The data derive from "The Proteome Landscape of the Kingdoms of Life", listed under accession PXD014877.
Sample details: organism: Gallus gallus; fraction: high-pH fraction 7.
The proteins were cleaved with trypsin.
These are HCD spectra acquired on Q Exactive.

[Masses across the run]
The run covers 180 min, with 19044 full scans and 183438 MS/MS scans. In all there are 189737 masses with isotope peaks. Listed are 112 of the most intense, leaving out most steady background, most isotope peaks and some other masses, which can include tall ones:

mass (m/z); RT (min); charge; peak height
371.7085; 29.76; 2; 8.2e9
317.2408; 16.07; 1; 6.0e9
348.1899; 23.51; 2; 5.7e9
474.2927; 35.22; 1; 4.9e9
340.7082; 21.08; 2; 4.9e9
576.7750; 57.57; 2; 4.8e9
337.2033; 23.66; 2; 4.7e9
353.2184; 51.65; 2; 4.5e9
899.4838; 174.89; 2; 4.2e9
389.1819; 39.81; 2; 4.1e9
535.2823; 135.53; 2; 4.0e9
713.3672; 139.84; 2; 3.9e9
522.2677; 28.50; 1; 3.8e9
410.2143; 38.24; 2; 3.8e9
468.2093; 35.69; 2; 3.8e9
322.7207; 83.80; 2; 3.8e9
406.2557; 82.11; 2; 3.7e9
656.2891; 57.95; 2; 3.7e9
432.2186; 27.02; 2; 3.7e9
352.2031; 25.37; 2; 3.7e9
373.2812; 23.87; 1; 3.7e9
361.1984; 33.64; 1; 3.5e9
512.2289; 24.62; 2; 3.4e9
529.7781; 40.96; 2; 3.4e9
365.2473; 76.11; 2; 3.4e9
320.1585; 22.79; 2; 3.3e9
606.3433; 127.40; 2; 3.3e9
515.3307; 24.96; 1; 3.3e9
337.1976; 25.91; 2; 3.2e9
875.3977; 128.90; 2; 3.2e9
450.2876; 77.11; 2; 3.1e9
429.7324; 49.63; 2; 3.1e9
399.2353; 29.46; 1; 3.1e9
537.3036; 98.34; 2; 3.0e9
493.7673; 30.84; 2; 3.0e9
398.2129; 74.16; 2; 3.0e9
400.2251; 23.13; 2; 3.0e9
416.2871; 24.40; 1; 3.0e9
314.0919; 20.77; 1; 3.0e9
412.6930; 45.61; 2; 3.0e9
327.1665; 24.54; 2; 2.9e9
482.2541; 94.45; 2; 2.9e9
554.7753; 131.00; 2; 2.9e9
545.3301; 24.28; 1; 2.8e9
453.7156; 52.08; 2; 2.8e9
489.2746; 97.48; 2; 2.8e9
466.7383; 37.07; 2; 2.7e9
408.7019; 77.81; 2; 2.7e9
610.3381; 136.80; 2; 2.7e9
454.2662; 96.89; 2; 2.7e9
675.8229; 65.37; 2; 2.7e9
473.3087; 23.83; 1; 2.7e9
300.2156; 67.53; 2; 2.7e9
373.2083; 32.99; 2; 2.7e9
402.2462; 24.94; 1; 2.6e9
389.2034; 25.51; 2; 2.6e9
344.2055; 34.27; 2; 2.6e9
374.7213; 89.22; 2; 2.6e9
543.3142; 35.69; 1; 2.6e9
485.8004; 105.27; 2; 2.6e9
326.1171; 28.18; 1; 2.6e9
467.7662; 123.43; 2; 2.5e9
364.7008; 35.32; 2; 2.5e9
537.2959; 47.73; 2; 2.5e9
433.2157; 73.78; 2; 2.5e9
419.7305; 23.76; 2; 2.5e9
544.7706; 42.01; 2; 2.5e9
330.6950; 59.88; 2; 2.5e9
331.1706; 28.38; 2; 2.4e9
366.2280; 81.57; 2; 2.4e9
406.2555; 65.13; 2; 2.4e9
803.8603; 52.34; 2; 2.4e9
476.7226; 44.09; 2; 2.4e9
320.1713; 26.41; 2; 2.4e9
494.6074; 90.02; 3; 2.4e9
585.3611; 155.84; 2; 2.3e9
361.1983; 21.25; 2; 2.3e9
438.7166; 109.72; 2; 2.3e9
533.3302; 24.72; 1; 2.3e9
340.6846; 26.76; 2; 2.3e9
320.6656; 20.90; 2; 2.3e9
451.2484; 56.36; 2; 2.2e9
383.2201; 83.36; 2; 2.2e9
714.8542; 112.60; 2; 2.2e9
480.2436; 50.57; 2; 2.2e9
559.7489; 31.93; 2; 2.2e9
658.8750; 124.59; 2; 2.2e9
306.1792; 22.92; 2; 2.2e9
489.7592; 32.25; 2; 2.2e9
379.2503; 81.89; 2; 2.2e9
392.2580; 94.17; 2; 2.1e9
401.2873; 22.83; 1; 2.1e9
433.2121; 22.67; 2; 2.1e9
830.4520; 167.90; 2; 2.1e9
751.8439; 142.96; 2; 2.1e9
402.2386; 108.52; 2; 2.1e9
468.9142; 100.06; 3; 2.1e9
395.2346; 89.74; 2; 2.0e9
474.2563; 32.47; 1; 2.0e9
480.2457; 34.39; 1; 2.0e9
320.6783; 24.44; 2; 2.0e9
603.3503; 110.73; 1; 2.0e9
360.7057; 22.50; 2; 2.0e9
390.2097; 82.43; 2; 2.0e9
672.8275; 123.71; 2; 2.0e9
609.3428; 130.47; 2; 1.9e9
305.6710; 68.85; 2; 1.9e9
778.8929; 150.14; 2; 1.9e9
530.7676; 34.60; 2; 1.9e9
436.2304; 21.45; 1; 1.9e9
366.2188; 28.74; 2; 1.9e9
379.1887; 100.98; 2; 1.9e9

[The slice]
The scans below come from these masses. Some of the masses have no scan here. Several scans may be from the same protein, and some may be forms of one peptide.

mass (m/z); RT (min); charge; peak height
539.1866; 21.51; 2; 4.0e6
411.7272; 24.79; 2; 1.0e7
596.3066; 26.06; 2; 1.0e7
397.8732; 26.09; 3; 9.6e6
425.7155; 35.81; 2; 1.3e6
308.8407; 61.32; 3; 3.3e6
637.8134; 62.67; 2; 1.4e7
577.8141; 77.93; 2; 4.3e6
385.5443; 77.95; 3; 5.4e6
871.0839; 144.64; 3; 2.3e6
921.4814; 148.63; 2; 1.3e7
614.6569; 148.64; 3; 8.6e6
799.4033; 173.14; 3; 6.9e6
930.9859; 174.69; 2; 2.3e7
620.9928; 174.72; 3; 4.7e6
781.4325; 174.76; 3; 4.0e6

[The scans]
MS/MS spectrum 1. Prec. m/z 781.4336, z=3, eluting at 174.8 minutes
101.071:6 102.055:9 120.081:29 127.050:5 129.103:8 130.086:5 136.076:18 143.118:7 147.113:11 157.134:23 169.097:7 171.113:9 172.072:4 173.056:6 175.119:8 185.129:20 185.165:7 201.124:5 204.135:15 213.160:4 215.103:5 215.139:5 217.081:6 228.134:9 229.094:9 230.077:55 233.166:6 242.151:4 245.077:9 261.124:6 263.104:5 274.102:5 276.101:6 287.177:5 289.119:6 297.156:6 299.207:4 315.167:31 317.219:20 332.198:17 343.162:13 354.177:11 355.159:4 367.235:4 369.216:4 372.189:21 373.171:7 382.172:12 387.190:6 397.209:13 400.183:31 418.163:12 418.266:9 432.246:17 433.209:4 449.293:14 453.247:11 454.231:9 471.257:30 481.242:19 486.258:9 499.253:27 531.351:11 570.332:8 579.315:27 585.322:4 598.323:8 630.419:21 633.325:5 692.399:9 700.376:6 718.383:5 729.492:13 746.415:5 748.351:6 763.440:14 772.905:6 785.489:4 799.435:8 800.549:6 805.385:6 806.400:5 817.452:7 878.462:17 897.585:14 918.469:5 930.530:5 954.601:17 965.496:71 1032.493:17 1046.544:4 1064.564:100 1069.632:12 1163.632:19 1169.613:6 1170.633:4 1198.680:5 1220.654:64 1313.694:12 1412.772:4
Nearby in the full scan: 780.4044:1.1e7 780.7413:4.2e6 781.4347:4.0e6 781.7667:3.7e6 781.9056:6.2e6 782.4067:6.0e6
What each peak is:
mz,ion
147.113,y1+
317.219,y3+
418.266,y4+
531.351,y5+
630.419,y6+
729.492,y7+
897.585,y9+
449.293,y9++
954.601,y10+
1069.632,y11+
1198.680,y12+
1313.694,y13+
1412.772,y14+
763.440,y15++
185.129,b2+
332.198,b3+
718.383,b7+
817.452,b8+
930.530,b9+
129.103,y1-H2O+
130.086,y1-NH3+
299.207,y3-H2O+
201.124,y4-NH3++
700.376,b7-H2O+
799.435,b8-H2O+
157.134,a2+
274.102,int. GDT
367.235,int. PAVV
373.171,int. GDTV
387.190,int. IGDT
433.209,int. FIGD
102.055,Imm-E
120.081,Imm-F
Proposed peptide: AIFIGDTVLVDEDGPAVVLTAVK
Chance of being right: 0.99
From: FACT complex subunit (A0A8V0X2U7)

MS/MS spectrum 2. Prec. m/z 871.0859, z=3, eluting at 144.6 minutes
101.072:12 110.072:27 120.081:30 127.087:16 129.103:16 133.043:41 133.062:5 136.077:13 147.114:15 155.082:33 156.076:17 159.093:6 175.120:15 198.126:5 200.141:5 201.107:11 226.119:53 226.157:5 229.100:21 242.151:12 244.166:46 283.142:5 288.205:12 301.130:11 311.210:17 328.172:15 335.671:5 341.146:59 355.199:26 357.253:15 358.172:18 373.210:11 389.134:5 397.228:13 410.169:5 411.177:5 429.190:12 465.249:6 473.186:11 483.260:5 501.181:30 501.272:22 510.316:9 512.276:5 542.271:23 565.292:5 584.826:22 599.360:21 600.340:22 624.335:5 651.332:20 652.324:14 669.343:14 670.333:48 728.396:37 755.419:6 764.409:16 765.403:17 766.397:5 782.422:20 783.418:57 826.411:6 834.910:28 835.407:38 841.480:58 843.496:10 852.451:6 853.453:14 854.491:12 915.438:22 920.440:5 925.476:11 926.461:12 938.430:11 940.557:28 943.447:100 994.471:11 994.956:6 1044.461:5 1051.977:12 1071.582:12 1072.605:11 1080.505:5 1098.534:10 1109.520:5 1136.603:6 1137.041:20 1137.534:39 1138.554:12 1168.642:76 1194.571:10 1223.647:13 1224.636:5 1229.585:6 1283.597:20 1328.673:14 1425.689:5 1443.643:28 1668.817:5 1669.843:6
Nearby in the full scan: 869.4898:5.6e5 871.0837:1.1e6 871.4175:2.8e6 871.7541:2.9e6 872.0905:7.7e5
What each peak is:
mz,ion
147.114,y1+
244.166,y2+
373.210,y3+
501.272,y4+
600.340,y5+
728.396,y6+
841.480,y7+
940.557,y8+
1071.582,y9+
1168.642,y10+
584.826,y10++
1328.673,y11+
1668.817,y15+
834.910,y15++
301.130,b2+
429.190,b3+
542.271,b4+
670.333,b5+
335.671,b5++
783.418,b6+
943.447,b7+
1283.597,b11+
129.103,y1-H2O+
226.157,y2-H2O+
355.199,y3-H2O+
483.260,y4-H2O+
1425.689,y12-H2O+
411.177,b3-H2O+
652.324,b5-H2O+
765.403,b6-H2O+
766.397,b6-NH3+
1080.505,b9-NH3+
755.419,a6+
127.087,int. PG-CO
155.082,int. PG
201.107,int. PM-CO
226.119,int. PGA
229.100,int. PM
242.151,int. QL
328.172,int. PMV
341.146,int. PGAD
389.134,int. C[Carbamidomethyl]PM
501.181,int. PGADC[Carbamidomethyl]
101.072,Imm-Q
110.072,Imm-H
133.043,Imm-C(cam)
136.077,Imm-Y
835.407,y15++ M+1
Proposed peptide: HYQLQLC[Carbamidomethyl]PGADC[Carbamidomethyl]PMVIQVQEPK
Chance of being right: 0.99
From: E3 ubiquitin-protein ligase ARIH2 (ARIH2, A0A3Q9HIS5)

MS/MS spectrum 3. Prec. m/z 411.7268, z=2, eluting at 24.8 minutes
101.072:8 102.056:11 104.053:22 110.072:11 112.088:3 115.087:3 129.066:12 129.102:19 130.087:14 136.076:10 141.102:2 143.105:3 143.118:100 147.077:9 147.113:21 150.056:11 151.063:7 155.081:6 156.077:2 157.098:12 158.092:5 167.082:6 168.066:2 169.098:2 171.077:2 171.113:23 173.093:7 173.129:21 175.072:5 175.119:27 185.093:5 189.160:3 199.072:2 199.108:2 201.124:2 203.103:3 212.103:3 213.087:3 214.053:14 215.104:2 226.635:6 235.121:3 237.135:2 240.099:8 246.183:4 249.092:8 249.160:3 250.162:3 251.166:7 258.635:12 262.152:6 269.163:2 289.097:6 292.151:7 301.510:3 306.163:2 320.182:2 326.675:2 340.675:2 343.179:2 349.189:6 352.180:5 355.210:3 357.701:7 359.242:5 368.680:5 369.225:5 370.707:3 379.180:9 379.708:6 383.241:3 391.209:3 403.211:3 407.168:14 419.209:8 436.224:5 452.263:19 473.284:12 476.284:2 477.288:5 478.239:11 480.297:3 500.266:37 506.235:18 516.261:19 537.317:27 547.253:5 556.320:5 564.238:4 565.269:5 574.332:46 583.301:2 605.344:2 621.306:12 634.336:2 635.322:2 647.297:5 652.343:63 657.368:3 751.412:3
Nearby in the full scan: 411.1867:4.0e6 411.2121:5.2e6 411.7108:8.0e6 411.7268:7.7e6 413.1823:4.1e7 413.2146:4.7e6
What each peak is:
mz,ion
147.113,y1+
246.183,y2+
383.241,y3+
480.297,y4+
537.317,y5+
269.163,y5++
652.343,y6+
326.675,y6++
751.412,y7+
171.113,b2+
129.102,y1-H2O+
130.087,y1-NH3+
634.336,y6-H2O+
635.322,y6-NH3+
143.118,a2+
403.211,parent-NH3++
391.209,int. GPHV
407.168,int. DGPH
110.072,Imm-H
Proposed peptide: AVDGPHVK
Chance of being right: 0.99
From: Malonyl-CoA decarboxylase, mitochondrial (MLYCD, A0A8V0XXY0)

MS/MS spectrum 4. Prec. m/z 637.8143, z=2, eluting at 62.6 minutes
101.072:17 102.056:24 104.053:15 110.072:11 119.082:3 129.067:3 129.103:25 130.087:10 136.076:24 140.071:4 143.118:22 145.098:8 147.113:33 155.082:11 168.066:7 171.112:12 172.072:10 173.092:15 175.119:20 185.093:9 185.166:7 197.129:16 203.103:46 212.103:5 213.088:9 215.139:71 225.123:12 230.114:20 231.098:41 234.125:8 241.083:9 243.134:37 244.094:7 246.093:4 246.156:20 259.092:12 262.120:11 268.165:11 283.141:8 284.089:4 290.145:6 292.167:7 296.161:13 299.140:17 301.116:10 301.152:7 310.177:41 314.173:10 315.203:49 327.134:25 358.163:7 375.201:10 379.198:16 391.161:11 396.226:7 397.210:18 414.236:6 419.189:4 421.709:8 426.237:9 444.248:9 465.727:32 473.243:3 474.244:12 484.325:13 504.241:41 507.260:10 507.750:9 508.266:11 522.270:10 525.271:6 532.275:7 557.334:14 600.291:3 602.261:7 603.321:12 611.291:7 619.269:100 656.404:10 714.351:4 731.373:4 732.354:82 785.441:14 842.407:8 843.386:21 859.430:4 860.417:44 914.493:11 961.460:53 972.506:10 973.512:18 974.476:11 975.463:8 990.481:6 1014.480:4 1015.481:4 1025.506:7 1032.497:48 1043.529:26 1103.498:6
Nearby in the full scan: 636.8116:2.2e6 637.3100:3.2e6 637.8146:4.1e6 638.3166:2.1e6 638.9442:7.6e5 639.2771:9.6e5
What each peak is:
mz,ion
175.119,y1+
246.156,y2+
375.201,y3+
504.241,y4+
619.269,y5+
732.354,y6+
860.417,y7+
961.460,y8+
1032.497,y9+
243.134,b2+
314.173,b3+
358.163,y6-NH3++
842.407,y7-H2O+
843.386,y7-NH3+
421.709,y7-H2O++
1014.480,y9-H2O+
507.750,y9-H2O++
225.123,b2-H2O+
296.161,b3-H2O+
397.210,b4-H2O+
525.271,b5-H2O+
102.056,a1+
215.139,a2+
145.098,int. AT-CO
155.082,int. AT-H2O
173.092,int. AT
212.103,int. TQ-H2O
230.114,int. TQ
231.098,int. EE-CO
241.083,int. EE-H2O
259.092,int. EE
283.141,int. ATQ-H2O
301.152,int. ATQ
414.236,int. LATQ
101.072,Imm-Q
1015.481,y9-H2O+ M+1
Proposed peptide: ELATQLN[Deamidated]EEAR
Chance of being right: 0.99
From: FACT complex subunit (A0A8V0X2U7)

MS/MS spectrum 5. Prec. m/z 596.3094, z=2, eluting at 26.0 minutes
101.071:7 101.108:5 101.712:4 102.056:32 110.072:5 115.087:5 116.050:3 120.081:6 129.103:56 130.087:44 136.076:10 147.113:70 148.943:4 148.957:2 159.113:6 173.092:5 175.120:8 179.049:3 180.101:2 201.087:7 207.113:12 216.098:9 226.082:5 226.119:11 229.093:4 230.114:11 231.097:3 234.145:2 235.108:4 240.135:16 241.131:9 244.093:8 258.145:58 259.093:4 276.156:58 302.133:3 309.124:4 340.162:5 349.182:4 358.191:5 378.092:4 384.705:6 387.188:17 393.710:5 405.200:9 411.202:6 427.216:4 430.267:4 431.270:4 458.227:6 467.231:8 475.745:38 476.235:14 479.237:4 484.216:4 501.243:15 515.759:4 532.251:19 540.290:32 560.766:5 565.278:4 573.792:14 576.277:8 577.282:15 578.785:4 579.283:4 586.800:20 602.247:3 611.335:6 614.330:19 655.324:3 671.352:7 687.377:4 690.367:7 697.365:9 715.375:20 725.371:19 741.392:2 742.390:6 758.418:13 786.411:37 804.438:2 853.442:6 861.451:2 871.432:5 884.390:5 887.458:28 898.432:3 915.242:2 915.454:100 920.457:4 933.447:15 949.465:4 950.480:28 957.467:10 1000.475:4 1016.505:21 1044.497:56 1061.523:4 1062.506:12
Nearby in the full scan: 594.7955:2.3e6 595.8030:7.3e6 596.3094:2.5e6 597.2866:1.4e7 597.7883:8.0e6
What each peak is:
mz,ion
147.113,y1+
276.156,y2+
405.200,y3+
476.235,y4+
577.282,y5+
690.367,y6+
933.447,y8+
467.231,y8++
501.243,b4+
614.330,b5+
715.375,b6+
358.191,b6++
786.411,b7+
393.710,b7++
915.454,b8+
458.227,b8++
1044.497,b9+
129.103,y1-H2O+
130.087,y1-NH3+
258.145,y2-H2O+
387.188,y3-H2O+
241.131,b2-NH3+
484.216,b4-NH3+
697.365,b6-H2O+
349.182,b6-H2O++
384.705,b7-H2O++
898.432,b8-NH3+
687.377,a6+
758.418,a7+
887.458,a8+
1016.505,a9+
586.800,parent-H2O++
173.092,int. TA
201.087,int. AE
216.098,int. NE-CO
226.082,int. NE-H2O
231.097,int. EE-CO
244.093,int. NE
259.093,int. EE
302.133,int. TAE
101.108,Imm-K
102.056,Imm-E
Proposed peptide: TRNELTAEEK selected as M+1
Chance of being right: 0.90
From: FACT complex subunit (A0A8V0X2U7)

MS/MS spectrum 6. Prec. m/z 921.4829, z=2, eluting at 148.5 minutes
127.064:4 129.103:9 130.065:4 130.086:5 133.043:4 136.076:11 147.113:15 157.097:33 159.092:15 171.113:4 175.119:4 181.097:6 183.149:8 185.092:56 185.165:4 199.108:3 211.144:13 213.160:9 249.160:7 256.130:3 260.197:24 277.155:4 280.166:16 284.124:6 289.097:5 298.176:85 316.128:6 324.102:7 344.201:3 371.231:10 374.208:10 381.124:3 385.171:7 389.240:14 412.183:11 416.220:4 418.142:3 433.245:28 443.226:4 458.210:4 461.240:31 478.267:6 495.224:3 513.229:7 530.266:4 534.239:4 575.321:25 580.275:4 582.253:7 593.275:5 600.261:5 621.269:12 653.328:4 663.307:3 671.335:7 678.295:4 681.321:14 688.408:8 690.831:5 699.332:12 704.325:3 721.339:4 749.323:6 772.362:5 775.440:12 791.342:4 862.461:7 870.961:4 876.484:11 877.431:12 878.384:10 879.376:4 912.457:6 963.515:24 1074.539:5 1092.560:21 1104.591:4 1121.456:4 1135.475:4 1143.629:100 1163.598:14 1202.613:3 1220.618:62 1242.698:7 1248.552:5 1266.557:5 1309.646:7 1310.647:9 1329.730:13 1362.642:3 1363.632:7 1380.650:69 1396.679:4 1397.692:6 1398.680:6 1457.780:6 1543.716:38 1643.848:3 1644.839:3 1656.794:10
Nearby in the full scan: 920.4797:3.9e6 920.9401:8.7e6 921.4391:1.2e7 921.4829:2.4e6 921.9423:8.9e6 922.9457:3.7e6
What each peak is:
mz,ion
175.119,y1+
862.461,y7+
1143.629,y10+
1242.698,y11+
1329.730,y12+
1457.780,y13+
1643.848,y15+
870.961,y16++
199.108,b2+
256.130,b3+
385.171,b4+
513.229,b5+
600.261,b6+
699.332,b7+
181.097,b2-H2O+
495.224,b5-H2O+
582.253,b6-H2O+
681.321,b7-H2O+
171.113,a2+
671.335,a7+
1644.839,y15+ M+1
Proposed peptide: TPGEQSVPALNLQNAFR
Chance of being right: 0.99
From: FACT complex subunit (A0A8V0X2U7)
Probably co-isolated: SPLYC[Carbamidomethyl]GAESTSLWELK, charge 2, m/z 920.94; its peaks: y1+ 147.113, b2+ 185.092, y2+ 260.197, b3+ 298.176, y3+ 389.240, b4+ 461.240, y4+ 575.321, b5+ 621.269, b6+ 678.295, y5+ 688.408, y6+ 775.440, y7+ 876.484, y8+ 963.515, y9+ 1092.560, y10+ 1163.598, y11+ 1220.618, y12+ 1380.650, y13+ 1543.716, y14+ 1656.794

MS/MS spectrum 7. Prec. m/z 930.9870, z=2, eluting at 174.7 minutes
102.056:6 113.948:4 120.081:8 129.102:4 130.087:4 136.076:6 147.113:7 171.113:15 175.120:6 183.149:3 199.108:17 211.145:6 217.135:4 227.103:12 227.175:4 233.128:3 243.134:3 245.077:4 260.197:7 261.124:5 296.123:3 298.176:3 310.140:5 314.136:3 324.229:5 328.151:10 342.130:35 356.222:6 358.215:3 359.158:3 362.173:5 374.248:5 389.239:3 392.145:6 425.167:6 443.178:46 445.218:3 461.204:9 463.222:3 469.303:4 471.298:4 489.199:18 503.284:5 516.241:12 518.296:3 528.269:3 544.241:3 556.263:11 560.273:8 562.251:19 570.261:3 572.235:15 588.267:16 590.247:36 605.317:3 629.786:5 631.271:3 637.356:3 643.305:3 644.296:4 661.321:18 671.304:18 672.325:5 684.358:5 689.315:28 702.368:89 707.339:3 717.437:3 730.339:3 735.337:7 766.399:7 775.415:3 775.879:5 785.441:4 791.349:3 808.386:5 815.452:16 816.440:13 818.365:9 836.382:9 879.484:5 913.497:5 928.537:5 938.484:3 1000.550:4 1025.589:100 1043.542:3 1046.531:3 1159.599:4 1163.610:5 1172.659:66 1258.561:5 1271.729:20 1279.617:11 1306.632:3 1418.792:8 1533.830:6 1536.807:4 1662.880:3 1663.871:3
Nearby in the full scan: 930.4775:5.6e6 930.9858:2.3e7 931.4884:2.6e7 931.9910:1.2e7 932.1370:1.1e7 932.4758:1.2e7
What each peak is:
mz,ion
147.113,y1+
260.197,y2+
389.239,y3+
605.317,y5+
702.368,y6+
815.452,y7+
928.537,y8+
1025.589,y9+
1172.659,y10+
1271.729,y11+
1418.792,y12+
1533.830,y13+
1662.880,y14+
199.108,b2+
328.151,b3+
443.178,b4+
590.247,b5+
689.315,b6+
836.382,b7+
1159.599,b10+
129.102,y1-H2O+
130.087,y1-NH3+
684.358,y6-H2O+
310.140,b3-H2O+
425.167,b4-H2O+
572.235,b5-H2O+
671.304,b6-H2O+
171.113,a2+
562.251,a5+
661.321,a6+
808.386,a7+
183.149,int. PL-CO
211.145,int. PL
227.103,int. PE
227.175,int. LL
243.134,int. EL
245.077,int. ED
296.123,int. PSE-H2O
298.176,int. LPS
314.136,int. PSE
324.229,int. PLL
342.130,int. PED
358.215,int. FPL
362.173,int. DFV
392.145,int. EDF
471.298,int. FPLL
489.199,int. PEDF
556.263,int. PSEEL
588.267,int. PEDFV
637.356,int. PLLPSE
735.337,int. PEDFVF
102.056,Imm-E
120.081,Imm-F
1663.871,y14+ M+1
Proposed peptide: TPEDFVFPLLPSEELK
Chance of being right: 0.99
From: E3 ubiquitin-protein ligase ARIH2 (ARIH2, A0A3Q9HIS5)

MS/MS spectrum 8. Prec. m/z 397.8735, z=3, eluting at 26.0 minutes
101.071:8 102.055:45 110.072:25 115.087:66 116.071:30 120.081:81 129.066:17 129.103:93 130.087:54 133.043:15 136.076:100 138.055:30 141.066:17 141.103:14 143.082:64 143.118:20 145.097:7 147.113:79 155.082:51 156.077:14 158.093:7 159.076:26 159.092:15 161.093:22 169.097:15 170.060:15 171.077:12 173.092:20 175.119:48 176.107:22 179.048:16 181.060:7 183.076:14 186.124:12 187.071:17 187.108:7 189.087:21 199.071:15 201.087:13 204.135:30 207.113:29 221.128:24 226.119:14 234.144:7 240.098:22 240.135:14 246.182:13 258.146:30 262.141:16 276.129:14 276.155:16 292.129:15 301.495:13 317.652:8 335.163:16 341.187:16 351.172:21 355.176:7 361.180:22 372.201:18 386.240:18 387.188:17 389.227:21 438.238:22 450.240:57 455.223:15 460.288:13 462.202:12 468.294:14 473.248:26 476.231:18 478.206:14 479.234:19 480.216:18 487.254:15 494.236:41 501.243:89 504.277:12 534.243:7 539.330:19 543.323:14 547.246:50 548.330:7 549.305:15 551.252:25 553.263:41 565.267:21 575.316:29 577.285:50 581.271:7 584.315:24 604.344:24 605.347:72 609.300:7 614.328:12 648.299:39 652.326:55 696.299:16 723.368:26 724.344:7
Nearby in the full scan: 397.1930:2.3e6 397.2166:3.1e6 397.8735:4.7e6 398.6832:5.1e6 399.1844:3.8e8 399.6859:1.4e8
What each peak is:
mz,ion
147.113,y1+
276.155,y2+
476.231,y4+
577.285,y5+
372.201,b3+
501.243,b4+
614.328,b5+
129.103,y1-H2O+
130.087,y1-NH3+
258.146,y2-H2O+
387.188,y3-H2O+
355.176,b3-NH3+
473.248,a4+
102.055,Imm-E
Proposed peptide: TRNELTAEEK selected as M+1
Chance of being right: 0.99
From: FACT complex subunit (A0A8V0X2U7)

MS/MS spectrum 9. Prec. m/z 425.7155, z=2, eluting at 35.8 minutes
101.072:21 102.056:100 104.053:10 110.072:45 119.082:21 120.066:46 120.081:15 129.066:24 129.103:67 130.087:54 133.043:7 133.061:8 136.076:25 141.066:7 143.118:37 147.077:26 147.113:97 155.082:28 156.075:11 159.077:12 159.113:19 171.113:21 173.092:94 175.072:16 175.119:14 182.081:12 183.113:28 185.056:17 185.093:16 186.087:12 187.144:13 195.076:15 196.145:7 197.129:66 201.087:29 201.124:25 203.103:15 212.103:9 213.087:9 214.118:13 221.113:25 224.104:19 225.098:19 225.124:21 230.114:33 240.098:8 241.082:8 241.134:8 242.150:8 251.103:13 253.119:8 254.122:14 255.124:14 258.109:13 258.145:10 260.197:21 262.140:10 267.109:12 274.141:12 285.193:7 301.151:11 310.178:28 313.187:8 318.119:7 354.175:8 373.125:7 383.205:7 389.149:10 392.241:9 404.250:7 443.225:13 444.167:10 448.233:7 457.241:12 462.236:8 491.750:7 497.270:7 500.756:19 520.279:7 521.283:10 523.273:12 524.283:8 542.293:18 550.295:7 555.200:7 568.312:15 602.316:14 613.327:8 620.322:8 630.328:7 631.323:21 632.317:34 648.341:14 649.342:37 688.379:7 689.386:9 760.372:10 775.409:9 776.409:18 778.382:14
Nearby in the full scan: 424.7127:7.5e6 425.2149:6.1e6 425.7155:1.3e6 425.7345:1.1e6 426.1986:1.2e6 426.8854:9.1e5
What each peak is: nothing assigned
Proposed peptide: not identified

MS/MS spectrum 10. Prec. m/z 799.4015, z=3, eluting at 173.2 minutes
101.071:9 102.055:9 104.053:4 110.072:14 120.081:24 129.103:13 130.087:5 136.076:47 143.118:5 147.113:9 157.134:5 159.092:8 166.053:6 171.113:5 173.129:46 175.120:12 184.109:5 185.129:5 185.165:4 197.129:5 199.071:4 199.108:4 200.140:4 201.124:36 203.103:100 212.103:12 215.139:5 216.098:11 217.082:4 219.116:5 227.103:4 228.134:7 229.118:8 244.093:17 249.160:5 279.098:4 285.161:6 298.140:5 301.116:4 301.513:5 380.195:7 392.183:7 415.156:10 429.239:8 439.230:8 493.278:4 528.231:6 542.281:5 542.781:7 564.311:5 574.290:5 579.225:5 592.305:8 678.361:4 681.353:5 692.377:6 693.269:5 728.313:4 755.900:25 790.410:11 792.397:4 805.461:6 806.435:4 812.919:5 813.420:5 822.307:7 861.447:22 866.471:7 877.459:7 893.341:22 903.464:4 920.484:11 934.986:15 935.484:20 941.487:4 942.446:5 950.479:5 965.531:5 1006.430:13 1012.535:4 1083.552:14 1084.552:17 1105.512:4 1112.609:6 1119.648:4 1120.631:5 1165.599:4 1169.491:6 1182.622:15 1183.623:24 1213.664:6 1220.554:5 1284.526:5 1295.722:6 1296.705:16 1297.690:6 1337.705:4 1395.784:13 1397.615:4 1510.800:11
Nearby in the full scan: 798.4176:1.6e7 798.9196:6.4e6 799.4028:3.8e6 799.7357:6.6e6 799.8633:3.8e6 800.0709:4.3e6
What each peak is:
mz,ion
175.120,y1+
439.230,y3+
681.353,y5+
866.471,y6+
965.531,y7+
1112.609,y8+
1213.664,y9+
1510.800,y12+
755.900,y12++
812.919,y13++
861.447,y14++
934.986,y15++
244.093,b2+
301.116,b3+
415.156,b4+
528.231,b5+
216.098,a2+
298.140,int. PEA
102.055,Imm-E
120.081,Imm-F
136.076,Imm-Y
813.420,y13++ M+1
935.484,y15++ M+1
Proposed peptide: NEGNIFPNPEATFVK[Carbamidomethyl]EITYR
Chance of being right: 0.90
From: FACT complex subunit (A0A8V0X2U7)

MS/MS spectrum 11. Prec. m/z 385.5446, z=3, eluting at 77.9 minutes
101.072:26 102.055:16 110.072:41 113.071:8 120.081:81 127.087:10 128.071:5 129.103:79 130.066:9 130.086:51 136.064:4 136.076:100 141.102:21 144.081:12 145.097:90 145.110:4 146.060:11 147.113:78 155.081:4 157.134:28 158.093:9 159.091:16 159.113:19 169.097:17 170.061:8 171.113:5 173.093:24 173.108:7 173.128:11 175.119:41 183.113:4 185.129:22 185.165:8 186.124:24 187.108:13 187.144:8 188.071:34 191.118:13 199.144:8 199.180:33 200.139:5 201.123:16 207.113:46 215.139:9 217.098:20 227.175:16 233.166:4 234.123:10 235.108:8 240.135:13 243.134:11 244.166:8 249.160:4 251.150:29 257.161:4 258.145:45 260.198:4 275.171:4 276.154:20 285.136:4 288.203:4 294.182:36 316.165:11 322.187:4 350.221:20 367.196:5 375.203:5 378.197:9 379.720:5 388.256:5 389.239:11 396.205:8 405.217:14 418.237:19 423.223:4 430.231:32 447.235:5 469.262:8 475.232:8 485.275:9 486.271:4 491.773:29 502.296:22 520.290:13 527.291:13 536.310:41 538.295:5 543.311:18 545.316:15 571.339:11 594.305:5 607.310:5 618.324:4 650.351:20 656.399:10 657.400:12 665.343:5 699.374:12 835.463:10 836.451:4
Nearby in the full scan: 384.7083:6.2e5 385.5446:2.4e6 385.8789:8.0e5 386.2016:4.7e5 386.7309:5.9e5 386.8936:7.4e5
What each peak is:
mz,ion
147.113,y1+
276.154,y2+
389.239,y3+
536.310,y4+
650.351,y5+
835.463,y6+
418.237,y6++
491.773,y7++
527.291,y8++
173.093,b2+
129.103,y1-H2O+
130.086,y1-NH3+
258.145,y2-H2O+
130.066,y2-NH3++
155.081,b2-H2O+
145.097,a2+
375.203,int. NFI
447.235,int. FK[Carbamidomethyl]N
594.305,int. FK[Carbamidomethyl]NF
102.055,Imm-E
120.081,Imm-F
Proposed peptide: TAFK[Carbamidomethyl]NFIEK
Chance of being right: 0.90
From: FACT complex subunit (A0A8V0X2U7)

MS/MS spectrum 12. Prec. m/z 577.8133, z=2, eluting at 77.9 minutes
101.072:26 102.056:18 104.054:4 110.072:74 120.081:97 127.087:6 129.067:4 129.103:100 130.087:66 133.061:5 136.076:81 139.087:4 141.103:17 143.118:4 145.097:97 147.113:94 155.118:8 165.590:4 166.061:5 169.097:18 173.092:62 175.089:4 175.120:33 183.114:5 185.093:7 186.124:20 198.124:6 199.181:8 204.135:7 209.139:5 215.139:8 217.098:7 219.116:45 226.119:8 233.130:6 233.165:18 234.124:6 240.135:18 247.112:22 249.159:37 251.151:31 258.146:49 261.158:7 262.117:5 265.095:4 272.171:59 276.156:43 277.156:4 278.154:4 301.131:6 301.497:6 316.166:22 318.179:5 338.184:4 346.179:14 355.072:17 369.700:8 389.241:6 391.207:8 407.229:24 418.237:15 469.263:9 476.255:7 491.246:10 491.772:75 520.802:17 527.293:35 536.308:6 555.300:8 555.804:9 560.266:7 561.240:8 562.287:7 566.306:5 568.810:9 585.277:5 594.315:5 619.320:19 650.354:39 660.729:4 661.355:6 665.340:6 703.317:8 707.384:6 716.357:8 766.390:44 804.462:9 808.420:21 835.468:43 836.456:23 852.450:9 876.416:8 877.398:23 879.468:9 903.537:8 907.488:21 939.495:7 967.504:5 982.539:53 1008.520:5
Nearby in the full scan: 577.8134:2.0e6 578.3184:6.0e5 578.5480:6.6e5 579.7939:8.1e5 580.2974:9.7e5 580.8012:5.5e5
The same neutral mass as scan 11, in a different charge state and at about the same time. Recurring here: scan 11's y2+, y3+, y4+, y5+, y6+, y6++, y7++ and y8++.
What each peak is:
mz,ion
147.113,y1+
276.156,y2+
389.241,y3+
536.308,y4+
650.354,y5+
835.468,y6+
418.237,y6++
982.539,y7+
491.772,y7++
527.293,y8++
173.092,b2+
619.320,b5+
766.390,b6+
879.468,b7+
1008.520,b8+
129.103,y1-H2O+
130.087,y1-NH3+
258.146,y2-H2O+
145.097,a2+
568.810,parent-H2O++
233.165,int. FI-CO
234.124,int. NF-CO
261.158,int. FI
262.117,int. NF
102.056,Imm-E
120.081,Imm-F
Proposed peptide: TAFK[Carbamidomethyl]NFIEK
Chance of being right: 0.75
Next best: none of these (prob. 0.25)
From: FACT complex subunit (A0A8V0X2U7), if the peptide is right

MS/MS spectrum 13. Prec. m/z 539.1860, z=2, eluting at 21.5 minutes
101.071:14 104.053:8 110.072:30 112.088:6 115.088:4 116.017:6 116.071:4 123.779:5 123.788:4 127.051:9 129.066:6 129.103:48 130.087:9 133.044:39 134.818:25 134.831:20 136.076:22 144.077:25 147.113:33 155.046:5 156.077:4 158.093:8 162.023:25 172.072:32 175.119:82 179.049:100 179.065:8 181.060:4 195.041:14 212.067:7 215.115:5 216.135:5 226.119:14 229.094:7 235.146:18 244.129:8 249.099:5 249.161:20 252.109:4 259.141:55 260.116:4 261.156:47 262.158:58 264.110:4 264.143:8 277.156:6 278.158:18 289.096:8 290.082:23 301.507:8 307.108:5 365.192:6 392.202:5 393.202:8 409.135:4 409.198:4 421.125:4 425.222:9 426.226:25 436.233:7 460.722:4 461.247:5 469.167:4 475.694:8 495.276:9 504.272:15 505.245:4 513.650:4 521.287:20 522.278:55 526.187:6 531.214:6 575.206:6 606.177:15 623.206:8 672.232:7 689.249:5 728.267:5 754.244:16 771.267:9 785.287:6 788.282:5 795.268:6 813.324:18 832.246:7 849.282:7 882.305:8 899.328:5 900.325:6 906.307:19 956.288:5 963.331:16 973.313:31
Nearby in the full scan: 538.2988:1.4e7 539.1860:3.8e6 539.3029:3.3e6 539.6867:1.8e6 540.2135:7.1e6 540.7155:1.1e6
What each peak is:
mz,ion
179.049,y1+
307.108,y2+
575.206,y4+
689.249,y5+
849.282,y6+
906.307,y7+
963.331,y8+
172.072,b2+
229.094,b3+
771.267,b7+
899.328,b8+
289.096,y2-H2O+
290.082,y2-NH3+
421.125,y3-NH3+
672.232,y5-NH3+
832.246,y6-NH3+
155.046,b2-NH3+
212.067,b3-NH3+
623.206,b6-NH3+
754.244,b7-NH3+
882.305,b8-NH3+
144.077,a2+
101.071,Imm-Q
104.053,Imm-M
110.072,Imm-H
133.044,Imm-C(cam)
Proposed peptide: NGGC[Carbamidomethyl]NHMQC[Carbamidomethyl]
Chance of being right: 0.99
From: E3 ubiquitin-protein ligase ARIH2 (ARIH2, A0A3Q9HIS5) (or a close relative)

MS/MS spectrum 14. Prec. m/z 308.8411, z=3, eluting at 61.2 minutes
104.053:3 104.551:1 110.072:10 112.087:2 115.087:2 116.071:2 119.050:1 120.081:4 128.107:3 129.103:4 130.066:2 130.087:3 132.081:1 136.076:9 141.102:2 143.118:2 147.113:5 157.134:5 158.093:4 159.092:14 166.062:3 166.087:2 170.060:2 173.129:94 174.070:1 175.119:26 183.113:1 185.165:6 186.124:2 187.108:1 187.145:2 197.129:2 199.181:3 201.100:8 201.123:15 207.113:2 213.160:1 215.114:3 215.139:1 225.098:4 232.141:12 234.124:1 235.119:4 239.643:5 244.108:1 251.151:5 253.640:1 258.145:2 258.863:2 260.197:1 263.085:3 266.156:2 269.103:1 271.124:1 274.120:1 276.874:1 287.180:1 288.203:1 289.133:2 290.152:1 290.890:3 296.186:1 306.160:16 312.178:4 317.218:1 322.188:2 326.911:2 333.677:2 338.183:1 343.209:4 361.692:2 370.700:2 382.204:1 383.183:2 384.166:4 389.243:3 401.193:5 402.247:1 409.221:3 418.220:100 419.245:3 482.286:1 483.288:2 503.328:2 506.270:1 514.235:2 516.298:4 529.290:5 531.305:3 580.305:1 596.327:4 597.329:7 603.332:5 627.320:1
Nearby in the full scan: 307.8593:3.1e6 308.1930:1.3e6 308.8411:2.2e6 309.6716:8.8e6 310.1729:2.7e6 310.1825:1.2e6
What each peak is:
mz,ion
175.119,y1+
306.160,y2+
419.245,y3+
516.298,y4+
603.332,y5+
370.700,y6++
322.188,b3+
409.221,b4+
506.270,b5+
253.640,b5++
158.093,y1-NH3+
289.133,y2-NH3+
361.692,y6-H2O++
157.134,a2+
104.053,Imm-M
110.072,Imm-H
112.087,Imm-R-NH3
Proposed peptide: ALHSPLMR
Chance of being right: 0.99
From: Malonyl-CoA decarboxylase, mitochondrial (MLYCD, A0A8V0XXY0)

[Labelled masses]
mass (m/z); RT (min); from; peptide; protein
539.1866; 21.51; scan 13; NGGC[Carbamidomethyl]NHMQC[Carbamidomethyl]; ARIH2 (or a close relative)
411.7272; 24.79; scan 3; AVDGPHVK; MLYCD
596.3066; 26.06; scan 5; TRNELTAEEK selected as M+1; FACT complex subunit (A0A8V0X2U7)
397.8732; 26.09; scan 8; TRNELTAEEK selected as M+1; FACT complex subunit (A0A8V0X2U7)
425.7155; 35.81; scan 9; no label; -
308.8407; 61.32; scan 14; ALHSPLMR; MLYCD
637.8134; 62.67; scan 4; ELATQLN[Deamidated]EEAR; FACT complex subunit (A0A8V0X2U7)
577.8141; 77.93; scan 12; TAFK[Carbamidomethyl]NFIEK (uncertain); FACT complex subunit (A0A8V0X2U7), if the peptide is right
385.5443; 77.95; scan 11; TAFK[Carbamidomethyl]NFIEK; FACT complex subunit (A0A8V0X2U7)
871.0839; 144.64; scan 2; HYQLQLC[Carbamidomethyl]PGADC[Carbamidomethyl]PMVIQVQEPK; ARIH2
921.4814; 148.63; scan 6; TPGEQSVPALNLQNAFR; FACT complex subunit (A0A8V0X2U7)
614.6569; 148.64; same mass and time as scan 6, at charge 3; TPGEQSVPALNLQNAFR; FACT complex subunit (A0A8V0X2U7)
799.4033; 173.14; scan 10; NEGNIFPNPEATFVK[Carbamidomethyl]EITYR; FACT complex subunit (A0A8V0X2U7)
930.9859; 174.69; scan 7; TPEDFVFPLLPSEELK; ARIH2
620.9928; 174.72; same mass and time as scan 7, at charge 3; TPEDFVFPLLPSEELK; ARIH2
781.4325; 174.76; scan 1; AIFIGDTVLVDEDGPAVVLTAVK; FACT complex subunit (A0A8V0X2U7)

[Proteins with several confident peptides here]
- Scans 1, 4, 5, 6, 8, 10 and 11: 6 peptides of FACT complex subunit (A0A8V0X2U7). These scans cover residues 66-88, 130-139, 146-156, 248-267, 273-289 and 430-438 of its 642 residues. Scan 12 may belong here too.
- Scans 2, 7 and 13: 3 peptides of E3 ubiquitin-protein ligase ARIH2 (ARIH2, A0A3Q9HIS5). These scans cover residues 189-204, 219-240 and 304-312 of its 490 residues. 1 of the peptides could also come from a close relative.
- Scans 3 and 14: 2 peptides of Malonyl-CoA decarboxylase, mitochondrial (MLYCD, A0A8V0XXY0). These scans cover residues 285-292 and 509-516 of its 609 residues.